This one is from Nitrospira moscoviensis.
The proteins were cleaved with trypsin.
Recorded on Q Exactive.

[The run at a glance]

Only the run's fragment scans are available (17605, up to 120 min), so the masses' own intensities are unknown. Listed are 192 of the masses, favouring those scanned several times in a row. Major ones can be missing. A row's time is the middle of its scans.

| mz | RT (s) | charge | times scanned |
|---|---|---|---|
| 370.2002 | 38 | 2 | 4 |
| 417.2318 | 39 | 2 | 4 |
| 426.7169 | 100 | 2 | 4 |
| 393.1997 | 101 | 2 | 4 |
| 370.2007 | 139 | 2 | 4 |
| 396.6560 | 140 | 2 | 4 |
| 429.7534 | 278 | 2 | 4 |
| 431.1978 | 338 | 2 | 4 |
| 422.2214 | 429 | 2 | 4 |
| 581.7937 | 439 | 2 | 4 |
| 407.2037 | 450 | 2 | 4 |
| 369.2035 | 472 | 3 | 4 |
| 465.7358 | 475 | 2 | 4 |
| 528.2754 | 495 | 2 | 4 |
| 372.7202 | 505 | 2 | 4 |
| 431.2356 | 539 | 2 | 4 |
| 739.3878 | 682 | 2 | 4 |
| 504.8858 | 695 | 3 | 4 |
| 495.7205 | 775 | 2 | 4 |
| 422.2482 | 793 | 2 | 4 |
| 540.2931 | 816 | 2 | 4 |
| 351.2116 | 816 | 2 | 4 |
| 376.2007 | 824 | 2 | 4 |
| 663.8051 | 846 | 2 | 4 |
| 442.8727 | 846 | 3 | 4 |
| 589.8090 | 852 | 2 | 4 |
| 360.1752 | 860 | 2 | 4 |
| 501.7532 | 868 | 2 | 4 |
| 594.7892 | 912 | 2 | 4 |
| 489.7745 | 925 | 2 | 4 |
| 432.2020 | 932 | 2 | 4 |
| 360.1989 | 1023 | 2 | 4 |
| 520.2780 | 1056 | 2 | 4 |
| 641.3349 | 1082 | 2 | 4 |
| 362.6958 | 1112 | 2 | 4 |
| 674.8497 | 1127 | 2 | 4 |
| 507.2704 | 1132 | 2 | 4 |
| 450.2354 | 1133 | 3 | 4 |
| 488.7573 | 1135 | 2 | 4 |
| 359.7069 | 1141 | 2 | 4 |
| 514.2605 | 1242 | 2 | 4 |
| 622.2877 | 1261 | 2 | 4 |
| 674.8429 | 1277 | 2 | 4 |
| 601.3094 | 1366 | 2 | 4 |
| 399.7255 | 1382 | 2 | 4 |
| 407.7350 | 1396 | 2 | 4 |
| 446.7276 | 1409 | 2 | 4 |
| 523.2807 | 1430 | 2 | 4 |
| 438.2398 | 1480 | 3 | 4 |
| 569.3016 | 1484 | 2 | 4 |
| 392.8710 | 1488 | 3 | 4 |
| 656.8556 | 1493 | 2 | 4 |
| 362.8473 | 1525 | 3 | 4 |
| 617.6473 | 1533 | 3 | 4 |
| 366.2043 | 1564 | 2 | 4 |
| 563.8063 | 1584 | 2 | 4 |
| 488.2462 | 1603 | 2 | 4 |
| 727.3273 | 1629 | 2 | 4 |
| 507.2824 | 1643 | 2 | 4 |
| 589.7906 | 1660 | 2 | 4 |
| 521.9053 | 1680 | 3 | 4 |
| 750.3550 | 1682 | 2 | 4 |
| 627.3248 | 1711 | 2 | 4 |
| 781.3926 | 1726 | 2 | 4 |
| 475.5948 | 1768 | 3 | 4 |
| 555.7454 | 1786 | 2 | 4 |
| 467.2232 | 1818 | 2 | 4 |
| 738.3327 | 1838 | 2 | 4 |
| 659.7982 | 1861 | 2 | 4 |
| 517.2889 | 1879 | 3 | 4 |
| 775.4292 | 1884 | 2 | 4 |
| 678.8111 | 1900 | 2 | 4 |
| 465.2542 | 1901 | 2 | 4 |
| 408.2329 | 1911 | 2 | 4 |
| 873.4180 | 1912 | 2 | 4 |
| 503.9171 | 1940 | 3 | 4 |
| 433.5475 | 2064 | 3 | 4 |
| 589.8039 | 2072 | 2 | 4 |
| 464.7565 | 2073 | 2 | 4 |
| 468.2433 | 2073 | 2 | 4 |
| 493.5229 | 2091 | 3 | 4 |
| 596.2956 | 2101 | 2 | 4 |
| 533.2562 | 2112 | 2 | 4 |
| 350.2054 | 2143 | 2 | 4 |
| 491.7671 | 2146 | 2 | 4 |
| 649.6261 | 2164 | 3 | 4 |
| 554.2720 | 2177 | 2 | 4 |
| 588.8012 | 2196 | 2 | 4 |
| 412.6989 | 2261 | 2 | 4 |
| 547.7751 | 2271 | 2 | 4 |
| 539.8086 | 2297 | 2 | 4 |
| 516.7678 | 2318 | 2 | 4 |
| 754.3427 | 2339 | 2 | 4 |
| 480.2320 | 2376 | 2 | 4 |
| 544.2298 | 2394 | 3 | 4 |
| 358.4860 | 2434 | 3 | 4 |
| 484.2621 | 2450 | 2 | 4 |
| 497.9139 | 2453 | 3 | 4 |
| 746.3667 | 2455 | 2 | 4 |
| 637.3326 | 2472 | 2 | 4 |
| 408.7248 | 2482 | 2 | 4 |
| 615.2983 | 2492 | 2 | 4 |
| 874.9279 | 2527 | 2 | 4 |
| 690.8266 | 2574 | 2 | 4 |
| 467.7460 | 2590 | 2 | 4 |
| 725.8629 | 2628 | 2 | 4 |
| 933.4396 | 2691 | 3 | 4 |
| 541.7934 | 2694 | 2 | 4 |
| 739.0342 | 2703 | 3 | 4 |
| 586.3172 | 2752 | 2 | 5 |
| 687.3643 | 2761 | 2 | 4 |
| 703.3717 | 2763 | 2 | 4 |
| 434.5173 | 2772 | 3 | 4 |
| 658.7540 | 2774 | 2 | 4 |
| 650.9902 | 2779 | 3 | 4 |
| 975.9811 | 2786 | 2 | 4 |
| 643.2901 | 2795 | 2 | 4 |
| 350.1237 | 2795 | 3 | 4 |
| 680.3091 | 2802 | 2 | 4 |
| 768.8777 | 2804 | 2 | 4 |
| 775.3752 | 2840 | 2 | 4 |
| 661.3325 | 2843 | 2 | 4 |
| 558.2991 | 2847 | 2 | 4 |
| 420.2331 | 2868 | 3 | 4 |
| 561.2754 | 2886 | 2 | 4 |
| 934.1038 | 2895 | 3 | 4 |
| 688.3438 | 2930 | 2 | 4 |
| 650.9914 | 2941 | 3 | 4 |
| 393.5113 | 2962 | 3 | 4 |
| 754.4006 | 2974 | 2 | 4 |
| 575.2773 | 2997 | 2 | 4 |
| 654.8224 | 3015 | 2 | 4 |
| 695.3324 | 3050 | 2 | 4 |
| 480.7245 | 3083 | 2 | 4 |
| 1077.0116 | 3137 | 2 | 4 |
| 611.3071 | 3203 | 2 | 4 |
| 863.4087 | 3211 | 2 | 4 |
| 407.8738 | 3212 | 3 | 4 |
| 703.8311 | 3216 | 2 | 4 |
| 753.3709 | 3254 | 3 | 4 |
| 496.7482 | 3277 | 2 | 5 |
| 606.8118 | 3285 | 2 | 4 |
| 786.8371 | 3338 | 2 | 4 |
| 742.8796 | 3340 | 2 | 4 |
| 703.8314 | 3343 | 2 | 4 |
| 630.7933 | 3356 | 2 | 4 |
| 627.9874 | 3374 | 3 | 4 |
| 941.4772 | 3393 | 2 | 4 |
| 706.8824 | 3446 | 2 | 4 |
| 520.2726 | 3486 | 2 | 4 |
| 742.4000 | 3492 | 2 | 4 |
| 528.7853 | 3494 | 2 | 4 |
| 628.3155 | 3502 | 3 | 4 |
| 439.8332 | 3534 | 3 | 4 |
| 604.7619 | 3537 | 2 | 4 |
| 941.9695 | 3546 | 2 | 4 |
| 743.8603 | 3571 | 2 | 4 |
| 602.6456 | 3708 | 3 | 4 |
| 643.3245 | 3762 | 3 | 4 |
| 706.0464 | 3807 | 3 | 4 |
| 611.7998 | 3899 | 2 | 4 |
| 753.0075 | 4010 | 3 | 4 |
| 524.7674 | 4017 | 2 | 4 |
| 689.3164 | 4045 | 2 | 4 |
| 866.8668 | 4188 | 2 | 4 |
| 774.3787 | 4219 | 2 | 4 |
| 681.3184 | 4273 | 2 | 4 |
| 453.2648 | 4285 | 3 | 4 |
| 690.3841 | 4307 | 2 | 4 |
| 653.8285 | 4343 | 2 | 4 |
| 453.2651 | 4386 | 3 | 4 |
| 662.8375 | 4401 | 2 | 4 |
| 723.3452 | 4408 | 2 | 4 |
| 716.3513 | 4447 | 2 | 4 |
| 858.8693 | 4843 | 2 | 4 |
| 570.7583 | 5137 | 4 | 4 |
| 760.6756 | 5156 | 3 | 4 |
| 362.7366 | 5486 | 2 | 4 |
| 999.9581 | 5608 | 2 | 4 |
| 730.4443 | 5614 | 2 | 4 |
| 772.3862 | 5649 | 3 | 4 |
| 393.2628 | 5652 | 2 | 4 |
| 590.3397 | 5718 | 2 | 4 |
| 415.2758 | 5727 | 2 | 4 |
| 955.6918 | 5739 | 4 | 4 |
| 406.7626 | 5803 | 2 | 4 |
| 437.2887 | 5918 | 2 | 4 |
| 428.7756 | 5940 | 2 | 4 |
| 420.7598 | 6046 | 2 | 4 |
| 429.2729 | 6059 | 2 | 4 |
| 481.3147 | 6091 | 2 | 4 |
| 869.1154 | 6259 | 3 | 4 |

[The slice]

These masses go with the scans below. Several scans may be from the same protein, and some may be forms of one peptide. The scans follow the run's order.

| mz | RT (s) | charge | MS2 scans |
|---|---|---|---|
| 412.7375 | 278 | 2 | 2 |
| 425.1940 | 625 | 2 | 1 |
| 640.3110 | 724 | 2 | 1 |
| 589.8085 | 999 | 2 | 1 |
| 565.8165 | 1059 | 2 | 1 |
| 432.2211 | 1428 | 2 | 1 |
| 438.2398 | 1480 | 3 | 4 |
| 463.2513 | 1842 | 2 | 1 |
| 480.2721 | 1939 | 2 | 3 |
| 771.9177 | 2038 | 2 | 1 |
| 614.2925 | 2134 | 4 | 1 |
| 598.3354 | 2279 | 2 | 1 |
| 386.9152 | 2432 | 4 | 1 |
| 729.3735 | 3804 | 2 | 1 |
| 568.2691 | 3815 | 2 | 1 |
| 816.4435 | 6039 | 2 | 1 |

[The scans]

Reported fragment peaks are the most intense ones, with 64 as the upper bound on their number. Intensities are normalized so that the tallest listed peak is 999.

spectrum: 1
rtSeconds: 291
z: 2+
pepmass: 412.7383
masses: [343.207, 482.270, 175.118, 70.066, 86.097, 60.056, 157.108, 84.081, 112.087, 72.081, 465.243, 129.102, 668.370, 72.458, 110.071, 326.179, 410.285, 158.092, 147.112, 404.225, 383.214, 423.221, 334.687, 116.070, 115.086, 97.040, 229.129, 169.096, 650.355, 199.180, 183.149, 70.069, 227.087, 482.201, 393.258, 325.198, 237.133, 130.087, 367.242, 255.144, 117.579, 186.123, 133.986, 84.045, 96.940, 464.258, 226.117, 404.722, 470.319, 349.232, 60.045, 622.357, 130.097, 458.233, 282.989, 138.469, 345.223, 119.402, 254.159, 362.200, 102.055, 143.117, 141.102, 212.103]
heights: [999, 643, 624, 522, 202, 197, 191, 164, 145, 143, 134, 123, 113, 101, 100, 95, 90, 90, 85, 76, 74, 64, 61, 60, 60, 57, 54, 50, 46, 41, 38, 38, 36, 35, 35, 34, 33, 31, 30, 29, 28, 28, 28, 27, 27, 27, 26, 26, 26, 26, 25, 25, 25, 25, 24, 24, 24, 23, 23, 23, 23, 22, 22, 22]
Best hit: RPLDPAR (confidence 99%)
From: ABC-type transport system periplasmic binding protein (NITMOv2_1427, A0A0K2GAE3)
Peak annotations: 70.066 (imm P) | 86.097 (imm L/I) | 112.087 (imm R-NH3) | 141.102 (PA-CO internal) | 157.108 (y1-H2O) | 158.092 (y1-NH3) | 169.096 (PA internal) | 175.118 (y1) | 229.129 (y2-NH3) | 237.133 (b2-NH3) | 254.159 (b2) | 325.198 (y3-H2O) | 326.179 (y3-NH3) | 334.687 (y6^2+) | 343.207 (y3) | 349.232 (b3-H2O) | 367.242 (b3) | 404.225 (parent-NH3^2+) | 423.221 (PLDP internal) | 458.233 (y4) | 464.258 (b4-H2O) | 465.243 (b4-NH3) | 482.270 (b4) | 650.355 (b6) | 668.370 (y6)

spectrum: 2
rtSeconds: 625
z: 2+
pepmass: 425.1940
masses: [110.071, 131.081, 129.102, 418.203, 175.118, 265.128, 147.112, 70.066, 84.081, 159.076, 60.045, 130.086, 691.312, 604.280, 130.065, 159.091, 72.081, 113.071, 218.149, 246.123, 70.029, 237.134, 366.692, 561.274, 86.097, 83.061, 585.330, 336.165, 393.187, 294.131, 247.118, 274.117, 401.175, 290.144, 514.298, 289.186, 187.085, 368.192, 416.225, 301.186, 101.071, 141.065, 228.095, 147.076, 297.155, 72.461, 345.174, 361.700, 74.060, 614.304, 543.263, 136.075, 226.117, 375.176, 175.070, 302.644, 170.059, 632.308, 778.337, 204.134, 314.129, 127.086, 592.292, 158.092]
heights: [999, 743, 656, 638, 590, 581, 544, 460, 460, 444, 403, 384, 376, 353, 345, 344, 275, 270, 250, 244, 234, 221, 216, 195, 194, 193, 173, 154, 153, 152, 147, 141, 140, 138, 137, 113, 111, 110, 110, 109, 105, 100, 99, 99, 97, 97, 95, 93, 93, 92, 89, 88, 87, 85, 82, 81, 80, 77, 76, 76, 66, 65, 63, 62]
Best hit: ASSWQDR (confidence 99%)
From: RND efflux system, membrane fusion protein (NITMOv2_0024, A0A0K2G6A9)
Peak annotations: 60.045 (imm S) | 101.071 (imm Q) | 131.081 (a2) | 141.065 (b2-H2O) | 158.092 (y1-NH3) | 159.076 (b2) | 159.091 (imm W) | 175.118 (y1) | 228.095 (b3-H2O) | 290.144 (y2) | 294.131 (y4-NH3^2+) | 302.644 (y4^2+) | 401.175 (y3-NH3) | 418.203 (y3) | 604.280 (y4) | 691.312 (y5) | 778.337 (y6)

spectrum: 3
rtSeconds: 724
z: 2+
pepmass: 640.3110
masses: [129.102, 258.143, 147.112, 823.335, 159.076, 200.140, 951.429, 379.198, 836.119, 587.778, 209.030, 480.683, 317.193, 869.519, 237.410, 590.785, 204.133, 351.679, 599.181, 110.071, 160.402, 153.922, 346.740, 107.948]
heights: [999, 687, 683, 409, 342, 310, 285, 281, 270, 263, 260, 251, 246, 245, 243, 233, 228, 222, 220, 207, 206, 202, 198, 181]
Best hit: TGVAKEEADTMK (confidence 99%)
From: Multifunctional fusion protein (rplJL, A0A0K2G9H7)
Peak annotations: 129.102 (y1-H2O) | 147.112 (y1) | 159.076 (b2) | 258.143 (b3) | 379.198 (y3) | 823.335 (y7) | 951.429 (y8)

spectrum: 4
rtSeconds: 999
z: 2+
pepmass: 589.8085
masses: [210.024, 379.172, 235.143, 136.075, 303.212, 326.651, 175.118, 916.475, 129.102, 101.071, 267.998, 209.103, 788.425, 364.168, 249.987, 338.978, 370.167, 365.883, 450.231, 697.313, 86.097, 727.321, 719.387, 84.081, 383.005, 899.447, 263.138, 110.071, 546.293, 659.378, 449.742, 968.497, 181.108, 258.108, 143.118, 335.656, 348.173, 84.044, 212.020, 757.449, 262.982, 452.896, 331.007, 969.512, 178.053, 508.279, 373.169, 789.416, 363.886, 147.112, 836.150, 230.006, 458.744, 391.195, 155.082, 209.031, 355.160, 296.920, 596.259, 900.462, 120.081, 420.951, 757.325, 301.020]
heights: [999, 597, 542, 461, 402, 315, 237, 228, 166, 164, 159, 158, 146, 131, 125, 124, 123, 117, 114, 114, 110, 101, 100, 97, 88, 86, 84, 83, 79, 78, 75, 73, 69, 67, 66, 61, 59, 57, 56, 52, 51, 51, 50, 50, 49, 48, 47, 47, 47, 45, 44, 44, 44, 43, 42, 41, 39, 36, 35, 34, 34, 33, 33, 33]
Best hit: YVQELQDKR (confidence 99%)
From: Tn7-like transposition protein A (NITMOv2_4280, A0A0K2GJ44)
Peak annotations: 84.044 (imm E-H2O) | 84.081 (imm K-NH3) | 86.097 (imm L/I) | 101.071 (imm Q) | 136.075 (imm Y) | 175.118 (y1) | 235.143 (a2) | 263.138 (b2) | 303.212 (y2) | 391.195 (b3) | 449.742 (y7-H2O^2+) | 450.231 (y7-NH3^2+) | 458.744 (y7^2+) | 508.279 (y8^2+) | 546.293 (y4) | 659.378 (y5) | 788.425 (y6) | 899.447 (y7-NH3) | 916.475 (y7)

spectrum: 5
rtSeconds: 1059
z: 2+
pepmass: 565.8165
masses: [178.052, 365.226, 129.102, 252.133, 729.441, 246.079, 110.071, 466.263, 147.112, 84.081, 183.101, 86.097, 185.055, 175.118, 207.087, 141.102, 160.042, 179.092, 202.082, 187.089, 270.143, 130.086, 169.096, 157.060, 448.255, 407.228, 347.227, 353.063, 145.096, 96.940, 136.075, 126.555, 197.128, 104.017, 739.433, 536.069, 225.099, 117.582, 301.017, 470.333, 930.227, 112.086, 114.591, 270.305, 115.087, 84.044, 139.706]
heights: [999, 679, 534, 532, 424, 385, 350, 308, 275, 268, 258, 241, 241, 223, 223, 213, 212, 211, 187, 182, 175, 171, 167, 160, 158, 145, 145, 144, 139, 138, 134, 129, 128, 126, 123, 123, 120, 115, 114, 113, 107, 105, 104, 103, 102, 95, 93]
Best hit: not identified

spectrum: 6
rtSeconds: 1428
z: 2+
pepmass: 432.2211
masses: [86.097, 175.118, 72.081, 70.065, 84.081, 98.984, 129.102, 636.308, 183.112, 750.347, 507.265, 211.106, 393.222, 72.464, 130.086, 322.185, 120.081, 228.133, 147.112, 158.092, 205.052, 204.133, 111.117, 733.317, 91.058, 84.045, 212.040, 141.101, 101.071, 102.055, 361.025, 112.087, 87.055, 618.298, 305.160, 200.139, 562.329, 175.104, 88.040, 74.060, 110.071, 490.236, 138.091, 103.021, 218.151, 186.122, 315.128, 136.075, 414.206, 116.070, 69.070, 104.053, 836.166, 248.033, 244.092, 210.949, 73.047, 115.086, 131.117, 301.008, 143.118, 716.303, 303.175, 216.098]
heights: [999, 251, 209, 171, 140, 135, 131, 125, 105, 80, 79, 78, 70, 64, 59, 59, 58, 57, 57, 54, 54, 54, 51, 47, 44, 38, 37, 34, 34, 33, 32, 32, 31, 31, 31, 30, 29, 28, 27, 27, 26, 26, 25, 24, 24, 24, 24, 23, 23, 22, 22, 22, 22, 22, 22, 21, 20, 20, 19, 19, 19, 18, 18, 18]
Best hit: LNENAFR (confidence 99%)
From: ABC-type transport system periplasmic binding protein (NITMOv2_1427, A0A0K2GAE3)
Peak annotations: 84.045 (imm E-H2O) | 86.097 (imm L/I) | 87.055 (imm N) | 102.055 (imm E) | 112.087 (imm R-NH3) | 120.081 (imm F) | 158.092 (y1-NH3) | 175.118 (y1) | 200.139 (a2) | 211.106 (b2-NH3) | 216.098 (NE-CO internal) | 228.133 (b2) | 244.092 (NE internal) | 305.160 (y2-NH3) | 315.128 (ENA internal) | 322.185 (y2) | 393.222 (y3) | 490.236 (y4-NH3) | 507.265 (y4) | 618.298 (y5-H2O) | 636.308 (y5) | 733.317 (y6-NH3) | 750.347 (y6)

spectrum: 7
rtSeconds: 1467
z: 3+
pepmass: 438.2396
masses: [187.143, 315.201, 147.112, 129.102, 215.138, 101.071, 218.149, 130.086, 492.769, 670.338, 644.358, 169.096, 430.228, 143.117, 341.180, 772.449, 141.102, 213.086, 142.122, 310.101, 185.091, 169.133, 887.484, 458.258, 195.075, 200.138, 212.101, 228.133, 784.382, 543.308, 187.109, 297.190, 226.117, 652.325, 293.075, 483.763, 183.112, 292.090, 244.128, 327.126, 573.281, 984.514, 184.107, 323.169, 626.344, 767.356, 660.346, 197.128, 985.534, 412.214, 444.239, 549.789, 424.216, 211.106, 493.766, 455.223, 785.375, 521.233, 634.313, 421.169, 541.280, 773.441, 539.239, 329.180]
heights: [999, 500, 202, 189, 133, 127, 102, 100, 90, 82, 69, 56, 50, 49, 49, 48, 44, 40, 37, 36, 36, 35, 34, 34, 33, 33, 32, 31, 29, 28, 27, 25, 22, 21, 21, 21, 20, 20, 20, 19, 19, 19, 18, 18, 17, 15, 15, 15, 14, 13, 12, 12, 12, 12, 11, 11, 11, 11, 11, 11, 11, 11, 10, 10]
Best hit: TLNPDKTIDPAK (confidence 99%)
From: Putative ferredoxin-like protein YfhL (yfhL, A0A0K2GJ12)
Peak annotations: 129.102 (y1-H2O) | 130.086 (y1-NH3) | 141.102 (PA-CO internal) | 147.112 (y1) | 169.096 (PA internal) | 184.107 (NP-CO internal) | 185.091 (PD-CO internal) | 187.143 (a2) | 197.128 (b2-H2O) | 200.138 (y2-H2O) | 212.101 (NP internal) | 213.086 (PD internal) | 215.138 (b2) | 218.149 (y2) | 228.133 (LN internal) | 244.128 (DK internal) | 297.190 (y3-H2O) | 315.201 (y3) | 327.126 (NPD internal) | 329.180 (b3) | 341.180 (PDK internal) | 412.214 (y4-H2O) | 430.228 (y4) | 444.239 (y8^2+) | 455.223 (NPDK internal) | 458.258 (DKTI internal) | 483.763 (y9-H2O^2+) | 492.769 (y9^2+) | 541.280 (y10-NH3^2+) | 543.308 (y5) | 549.789 (y10^2+) | 626.344 (y6-H2O) | 644.358 (y6) | 652.325 (b6-NH3) | 670.338 (PDKTID internal) | 772.449 (y7) | 887.484 (y8)

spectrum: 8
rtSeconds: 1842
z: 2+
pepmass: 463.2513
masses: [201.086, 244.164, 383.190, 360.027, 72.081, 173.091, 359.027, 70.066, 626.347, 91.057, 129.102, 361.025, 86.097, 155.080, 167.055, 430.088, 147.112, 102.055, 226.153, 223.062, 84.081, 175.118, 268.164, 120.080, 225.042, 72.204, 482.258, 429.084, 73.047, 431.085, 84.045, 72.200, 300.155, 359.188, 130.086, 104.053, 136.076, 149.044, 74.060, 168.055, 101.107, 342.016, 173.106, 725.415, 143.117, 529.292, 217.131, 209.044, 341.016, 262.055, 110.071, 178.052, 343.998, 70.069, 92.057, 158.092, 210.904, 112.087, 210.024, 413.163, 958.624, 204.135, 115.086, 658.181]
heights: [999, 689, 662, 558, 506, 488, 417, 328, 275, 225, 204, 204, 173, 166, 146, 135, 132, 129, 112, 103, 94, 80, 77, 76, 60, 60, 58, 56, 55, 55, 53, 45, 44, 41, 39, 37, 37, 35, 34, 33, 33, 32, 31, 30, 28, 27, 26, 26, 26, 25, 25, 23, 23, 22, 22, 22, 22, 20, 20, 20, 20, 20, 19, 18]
Best hit: AEVPGLDPK (confidence 99%)
From: Putative Molecular chaperone (NITMOv2_2007, A0A0K2GC51)
Peak annotations: 70.066 (imm P) | 72.081 (imm V) | 84.045 (imm E-H2O) | 84.081 (imm K-NH3) | 86.097 (imm L/I) | 101.107 (imm K) | 102.055 (imm E) | 129.102 (y1-H2O) | 130.086 (y1-NH3) | 147.112 (y1) | 155.080 (PG internal) | 173.091 (a2) | 201.086 (b2) | 226.153 (y2-H2O) | 244.164 (y2) | 268.164 (PGL internal) | 300.155 (b3) | 359.188 (y3) | 383.190 (EVPG internal) | 529.292 (y5) | 626.347 (y6) | 725.415 (y7)

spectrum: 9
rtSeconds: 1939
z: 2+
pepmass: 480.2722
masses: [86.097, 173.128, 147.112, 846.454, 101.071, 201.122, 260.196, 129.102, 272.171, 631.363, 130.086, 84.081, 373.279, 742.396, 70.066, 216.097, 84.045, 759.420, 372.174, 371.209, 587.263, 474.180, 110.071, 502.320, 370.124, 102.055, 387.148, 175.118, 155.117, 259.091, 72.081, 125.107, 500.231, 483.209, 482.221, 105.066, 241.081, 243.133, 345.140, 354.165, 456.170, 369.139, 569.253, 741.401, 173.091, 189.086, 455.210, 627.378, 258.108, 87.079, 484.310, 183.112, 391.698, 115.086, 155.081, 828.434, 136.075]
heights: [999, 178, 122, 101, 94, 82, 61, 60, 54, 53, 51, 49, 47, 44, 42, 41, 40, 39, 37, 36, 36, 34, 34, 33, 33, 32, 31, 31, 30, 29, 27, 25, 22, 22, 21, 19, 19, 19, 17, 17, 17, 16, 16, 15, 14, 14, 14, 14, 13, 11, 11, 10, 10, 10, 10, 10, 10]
Best hit: LSQEELIK (confidence 99%)
From: Multifunctional fusion protein (rplJL, A0A0K2G9H7)
Peak annotations: 84.045 (imm E-H2O) | 84.081 (imm K-NH3) | 86.097 (imm L/I) | 101.071 (imm Q) | 102.055 (imm E) | 129.102 (y1-H2O) | 130.086 (y1-NH3) | 147.112 (y1) | 173.128 (a2) | 183.112 (b2-H2O) | 201.122 (b2) | 216.097 (SQ internal) | 241.081 (EE-H2O internal) | 243.133 (EL internal) | 258.108 (QE internal) | 259.091 (EE internal) | 260.196 (y2) | 345.140 (SQE internal) | 354.165 (EEL-H2O internal) | 369.139 (QEE-H2O internal) | 371.209 (y6-H2O^2+) | 372.174 (EEL internal) | 373.279 (y3) | 387.148 (QEE internal) | 474.180 (SQEE internal) | 484.310 (y4-H2O) | 500.231 (QEEL internal) | 502.320 (y4) | 569.253 (b5-H2O) | 587.263 (b5) | 631.363 (y5) | 742.396 (y6-NH3) | 759.420 (y6) | 828.434 (y7-H2O) | 846.454 (y7)

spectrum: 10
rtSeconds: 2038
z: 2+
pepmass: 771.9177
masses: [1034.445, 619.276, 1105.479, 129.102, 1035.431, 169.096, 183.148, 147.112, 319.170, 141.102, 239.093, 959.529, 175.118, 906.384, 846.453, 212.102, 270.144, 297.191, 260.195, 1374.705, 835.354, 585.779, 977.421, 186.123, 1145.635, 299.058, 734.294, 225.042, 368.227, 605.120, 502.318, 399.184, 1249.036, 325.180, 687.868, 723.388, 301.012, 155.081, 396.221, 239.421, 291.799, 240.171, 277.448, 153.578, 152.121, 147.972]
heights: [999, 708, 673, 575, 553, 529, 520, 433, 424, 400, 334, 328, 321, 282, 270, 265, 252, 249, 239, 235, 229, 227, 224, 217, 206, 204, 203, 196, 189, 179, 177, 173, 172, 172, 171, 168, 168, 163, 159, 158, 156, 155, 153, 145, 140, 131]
Against scan 9, this peptide measures about 583.29 Da heavier. Shared peaks include scan 9's y1, y2, y4 and y7.
Best hit: PATEGKLSQEELIK (confidence 99%)
From: Multifunctional fusion protein (rplJL, A0A0K2G9H7)
Peak annotations: 129.102 (y1-H2O) | 141.102 (a2) | 147.112 (y1) | 169.096 (b2) | 260.195 (y2) | 270.144 (b3) | 399.184 (b4) | 502.318 (y4) | 585.779 (b11^2+) | 687.868 (y12^2+) | 723.388 (y13^2+) | 846.453 (y7) | 959.529 (y8)

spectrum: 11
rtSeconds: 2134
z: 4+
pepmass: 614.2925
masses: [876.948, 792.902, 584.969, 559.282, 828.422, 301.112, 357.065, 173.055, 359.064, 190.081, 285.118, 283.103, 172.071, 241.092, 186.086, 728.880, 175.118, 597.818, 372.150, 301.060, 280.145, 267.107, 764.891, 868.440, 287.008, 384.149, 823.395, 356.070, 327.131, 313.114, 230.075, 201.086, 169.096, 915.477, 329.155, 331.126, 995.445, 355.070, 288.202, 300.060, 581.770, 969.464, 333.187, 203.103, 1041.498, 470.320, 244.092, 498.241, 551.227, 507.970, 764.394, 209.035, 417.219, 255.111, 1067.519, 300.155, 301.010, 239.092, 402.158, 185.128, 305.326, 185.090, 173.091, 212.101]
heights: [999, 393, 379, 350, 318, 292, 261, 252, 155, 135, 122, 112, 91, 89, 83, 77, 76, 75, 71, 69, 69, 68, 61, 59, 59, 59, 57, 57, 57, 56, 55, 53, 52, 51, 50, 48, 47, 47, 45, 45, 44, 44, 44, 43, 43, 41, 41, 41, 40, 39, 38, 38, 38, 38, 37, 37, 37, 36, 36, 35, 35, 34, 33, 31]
Best hit: N(+0.98)GQAGDGTPAGAANRVEEAKPEASR (confidence 85%)
From: RND efflux system, membrane fusion protein (NITMOv2_0024, A0A0K2G6A9)
Peak annotations: 169.096 (PA internal) | 173.055 (b2) | 173.091 (EA-CO internal) | 175.118 (y1) | 186.086 (GQ internal) | 201.086 (EA internal) | 230.075 (GDG internal) | 244.092 (AGD internal) | 280.145 (y5^2+) | 283.103 (b3-H2O) | 301.112 (b3) | 331.126 (GDGT internal) | 333.187 (y3) | 372.150 (b4) | 559.282 (y5) | 584.969 (y17^3+) | 728.880 (y13^2+) | 764.394 (y14^2+) | 764.891 (y14^2+ isotope) | 792.902 (y15^2+) | 828.422 (y16^2+) | 868.440 (y17-NH3^2+) | 876.948 (y17^2+)

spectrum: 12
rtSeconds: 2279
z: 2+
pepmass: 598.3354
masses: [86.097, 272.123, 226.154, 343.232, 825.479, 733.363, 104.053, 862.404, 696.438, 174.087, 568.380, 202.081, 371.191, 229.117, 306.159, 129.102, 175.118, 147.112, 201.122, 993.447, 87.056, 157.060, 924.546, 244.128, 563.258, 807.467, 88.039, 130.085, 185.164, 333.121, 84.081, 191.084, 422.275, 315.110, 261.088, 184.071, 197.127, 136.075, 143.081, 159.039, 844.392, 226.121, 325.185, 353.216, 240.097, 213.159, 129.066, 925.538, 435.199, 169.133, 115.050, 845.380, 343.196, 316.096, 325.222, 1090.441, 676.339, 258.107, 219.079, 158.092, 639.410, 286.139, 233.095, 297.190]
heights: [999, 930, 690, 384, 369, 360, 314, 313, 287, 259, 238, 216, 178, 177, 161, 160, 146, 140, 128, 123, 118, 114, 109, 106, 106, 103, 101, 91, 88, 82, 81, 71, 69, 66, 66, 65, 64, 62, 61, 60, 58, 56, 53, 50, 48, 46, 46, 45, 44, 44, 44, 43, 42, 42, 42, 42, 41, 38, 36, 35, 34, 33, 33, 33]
Best hit: (+43.01)-DLVEGAPKPVK (confidence 80%)
From: Multifunctional fusion protein (rplJL, A0A0K2G9H7), if the peptide is right
Peak annotations: 84.081 (imm K-NH3) | 86.097 (imm L/I) | 88.039 (imm D) | 129.066 (GA internal) | 129.102 (y1-H2O) | 130.085 (y1-NH3) | 147.112 (y1) | 159.039 (b1) | 169.133 (PV-CO internal) | 185.164 (LV-CO internal) | 197.127 (PV internal) | 201.122 (VE-CO internal) | 213.159 (LV internal) | 226.154 (PK internal) | 229.117 (VE internal) | 240.097 (EGA-H2O internal) | 244.128 (a2) | 258.107 (EGA internal) | 272.123 (b2) | 286.139 (VEG internal) | 297.190 (APK internal) | 325.222 (y3-H2O) | 343.196 (a3) | 343.232 (y3) | 371.191 (b3) | 422.275 (PKPV internal) | 568.380 (y5) | 639.410 (y6) | 696.438 (y7) | 807.467 (y8-H2O) | 825.479 (y8) | 924.546 (y9)

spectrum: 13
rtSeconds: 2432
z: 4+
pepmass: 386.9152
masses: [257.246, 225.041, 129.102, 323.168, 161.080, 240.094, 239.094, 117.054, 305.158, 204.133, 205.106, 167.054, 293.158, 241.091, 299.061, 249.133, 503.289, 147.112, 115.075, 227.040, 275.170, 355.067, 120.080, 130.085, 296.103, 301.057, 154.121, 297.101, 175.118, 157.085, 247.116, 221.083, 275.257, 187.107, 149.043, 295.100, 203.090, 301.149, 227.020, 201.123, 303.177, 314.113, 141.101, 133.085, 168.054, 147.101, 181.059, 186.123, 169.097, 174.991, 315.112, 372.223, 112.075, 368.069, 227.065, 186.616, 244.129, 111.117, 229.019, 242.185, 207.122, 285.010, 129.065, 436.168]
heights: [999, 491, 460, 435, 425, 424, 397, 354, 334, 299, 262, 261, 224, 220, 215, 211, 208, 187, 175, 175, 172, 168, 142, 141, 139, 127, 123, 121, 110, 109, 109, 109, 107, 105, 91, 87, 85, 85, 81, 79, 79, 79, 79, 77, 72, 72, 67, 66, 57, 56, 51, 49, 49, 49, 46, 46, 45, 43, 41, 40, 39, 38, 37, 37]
Best hit: none found

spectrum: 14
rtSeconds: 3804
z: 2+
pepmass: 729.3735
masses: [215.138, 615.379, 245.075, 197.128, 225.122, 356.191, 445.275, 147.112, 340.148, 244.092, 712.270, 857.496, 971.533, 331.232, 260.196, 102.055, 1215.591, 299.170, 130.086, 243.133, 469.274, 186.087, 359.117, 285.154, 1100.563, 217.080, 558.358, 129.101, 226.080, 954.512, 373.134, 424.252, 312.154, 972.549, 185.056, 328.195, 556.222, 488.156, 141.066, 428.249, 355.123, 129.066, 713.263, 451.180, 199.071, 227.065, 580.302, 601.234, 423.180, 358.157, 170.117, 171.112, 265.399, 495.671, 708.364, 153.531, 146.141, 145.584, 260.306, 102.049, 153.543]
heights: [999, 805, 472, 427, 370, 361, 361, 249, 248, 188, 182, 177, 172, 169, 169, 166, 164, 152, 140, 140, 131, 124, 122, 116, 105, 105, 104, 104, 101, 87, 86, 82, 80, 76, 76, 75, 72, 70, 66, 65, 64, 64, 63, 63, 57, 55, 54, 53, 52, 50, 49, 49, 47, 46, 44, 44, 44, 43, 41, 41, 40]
Best hit: ELDENEIGINALK (confidence 99%)
From: non-specific protein-tyrosine kinase (NITMOv2_3413, A0A0K2GFR4)
Peak annotations: 102.055 (a1) | 129.101 (y1-H2O) | 130.086 (y1-NH3) | 147.112 (y1) | 171.112 (IG internal) | 186.087 (NA internal) | 215.138 (a2) | 217.080 (DE-CO internal) | 225.122 (b2-H2O) | 226.080 (EN-H2O internal) | 227.065 (DE-H2O internal) | 243.133 (b2) | 244.092 (EN internal) | 245.075 (DE internal) | 260.196 (y2) | 285.154 (GIN internal) | 299.170 (INA internal) | 331.232 (y3) | 340.148 (b3-H2O) | 355.123 (ENE-H2O internal) | 356.191 (GINA internal) | 358.157 (b3) | 359.117 (DEN internal) | 373.134 (ENE internal) | 428.249 (y4-NH3) | 445.275 (y4) | 488.156 (DENE internal) | 558.358 (y5) | 615.379 (y6) | 712.270 (b6-H2O) | 713.263 (b6-NH3) | 857.496 (y8) | 954.512 (y9-NH3)

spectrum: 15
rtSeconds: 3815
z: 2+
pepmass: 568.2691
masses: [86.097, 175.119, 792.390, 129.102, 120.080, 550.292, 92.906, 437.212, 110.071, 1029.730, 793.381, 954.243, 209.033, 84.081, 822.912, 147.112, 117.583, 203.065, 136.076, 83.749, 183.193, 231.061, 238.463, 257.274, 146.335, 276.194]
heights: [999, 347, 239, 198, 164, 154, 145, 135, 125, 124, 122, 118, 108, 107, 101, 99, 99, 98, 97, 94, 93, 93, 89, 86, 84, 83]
Best hit: DDINQLFDR (confidence 90%)
From: Putative Molecular chaperone (NITMOv2_2007, A0A0K2GC51)
Peak annotations: 86.097 (imm L/I) | 120.080 (imm F) | 175.119 (y1) | 203.065 (a2) | 231.061 (b2) | 437.212 (y3) | 550.292 (y4) | 792.390 (y6)

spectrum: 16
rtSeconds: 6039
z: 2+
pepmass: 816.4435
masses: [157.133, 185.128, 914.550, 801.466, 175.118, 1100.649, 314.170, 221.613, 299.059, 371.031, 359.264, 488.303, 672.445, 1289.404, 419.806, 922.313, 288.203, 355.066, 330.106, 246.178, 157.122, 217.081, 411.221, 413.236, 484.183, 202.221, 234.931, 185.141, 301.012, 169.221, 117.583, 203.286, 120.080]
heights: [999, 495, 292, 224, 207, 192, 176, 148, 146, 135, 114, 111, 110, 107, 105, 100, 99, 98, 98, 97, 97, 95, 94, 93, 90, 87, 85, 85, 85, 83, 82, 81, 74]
Best hit: AIESMSVLELAELVK (confidence 99%)
From: Multifunctional fusion protein (rplJL, A0A0K2G9H7)
Peak annotations: 157.133 (a2) | 185.128 (b2) | 217.081 (ES internal) | 246.178 (y2) | 314.170 (b3) | 359.264 (y3) | 413.236 (AELV internal) | 488.303 (y4) | 801.466 (y7) | 914.550 (y8) | 1100.649 (y10)

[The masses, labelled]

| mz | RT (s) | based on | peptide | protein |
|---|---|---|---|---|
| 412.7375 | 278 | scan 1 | RPLDPAR | ABC-type transport system periplasmic binding protein (A0A0K2GAE3) |
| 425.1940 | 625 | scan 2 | ASSWQDR | RND efflux system, membrane fusion protein (A0A0K2G6A9) |
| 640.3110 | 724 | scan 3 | TGVAKEEADTMK | rplJL |
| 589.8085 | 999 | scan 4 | YVQELQDKR | Tn7-like transposition protein A (A0A0K2GJ44) |
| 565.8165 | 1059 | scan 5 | not assigned | - |
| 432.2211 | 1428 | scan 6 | LNENAFR | ABC-type transport system periplasmic binding protein (A0A0K2GAE3) |
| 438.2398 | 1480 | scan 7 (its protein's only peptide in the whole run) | TLNPDKTIDPAK | yfhL (rests on one peptide) |
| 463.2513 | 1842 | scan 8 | AEVPGLDPK | Putative Molecular chaperone (A0A0K2GC51) |
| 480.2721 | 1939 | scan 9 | LSQEELIK | rplJL |
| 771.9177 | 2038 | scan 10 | PATEGKLSQEELIK | rplJL |
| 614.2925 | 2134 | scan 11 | N(+0.98)GQAGDGTPAGAANRVEEAKPEASR | RND efflux system, membrane fusion protein (A0A0K2G6A9) |
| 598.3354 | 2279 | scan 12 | (+43.01)-DLVEGAPKPVK (uncertain) | rplJL, if the peptide is right |
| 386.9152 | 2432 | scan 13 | not assigned | - |
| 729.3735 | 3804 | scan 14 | ELDENEIGINALK | non-specific protein-tyrosine kinase (A0A0K2GFR4) |
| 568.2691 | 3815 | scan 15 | DDINQLFDR | Putative Molecular chaperone (A0A0K2GC51) |
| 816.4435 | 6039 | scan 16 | AIESMSVLELAELVK | rplJL |

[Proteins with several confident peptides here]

- Scans 1 and 6: 2 peptides of ABC-type transport system periplasmic binding protein (NITMOv2_1427, A0A0K2GAE3). These scans cover residues 74-80 and 291-297 of its 312 residues.
- Scans 2 and 11: 2 peptides of RND efflux system, membrane fusion protein (NITMOv2_0024, A0A0K2G6A9). These scans cover residues 343-349 and 388-412 of its 415 residues.
- Scans 3, 9, 10 and 16: 4 peptides of Multifunctional fusion protein (rplJL, A0A0K2G9H7). These scans cover residues 180-208 and 288-299 of its 312 residues. Scan 12 may belong here too.
- Scans 8 and 15: 2 peptides of Putative Molecular chaperone (NITMOv2_2007, A0A0K2GC51). These scans cover residues 28-36 and 66-74 of its 156 residues.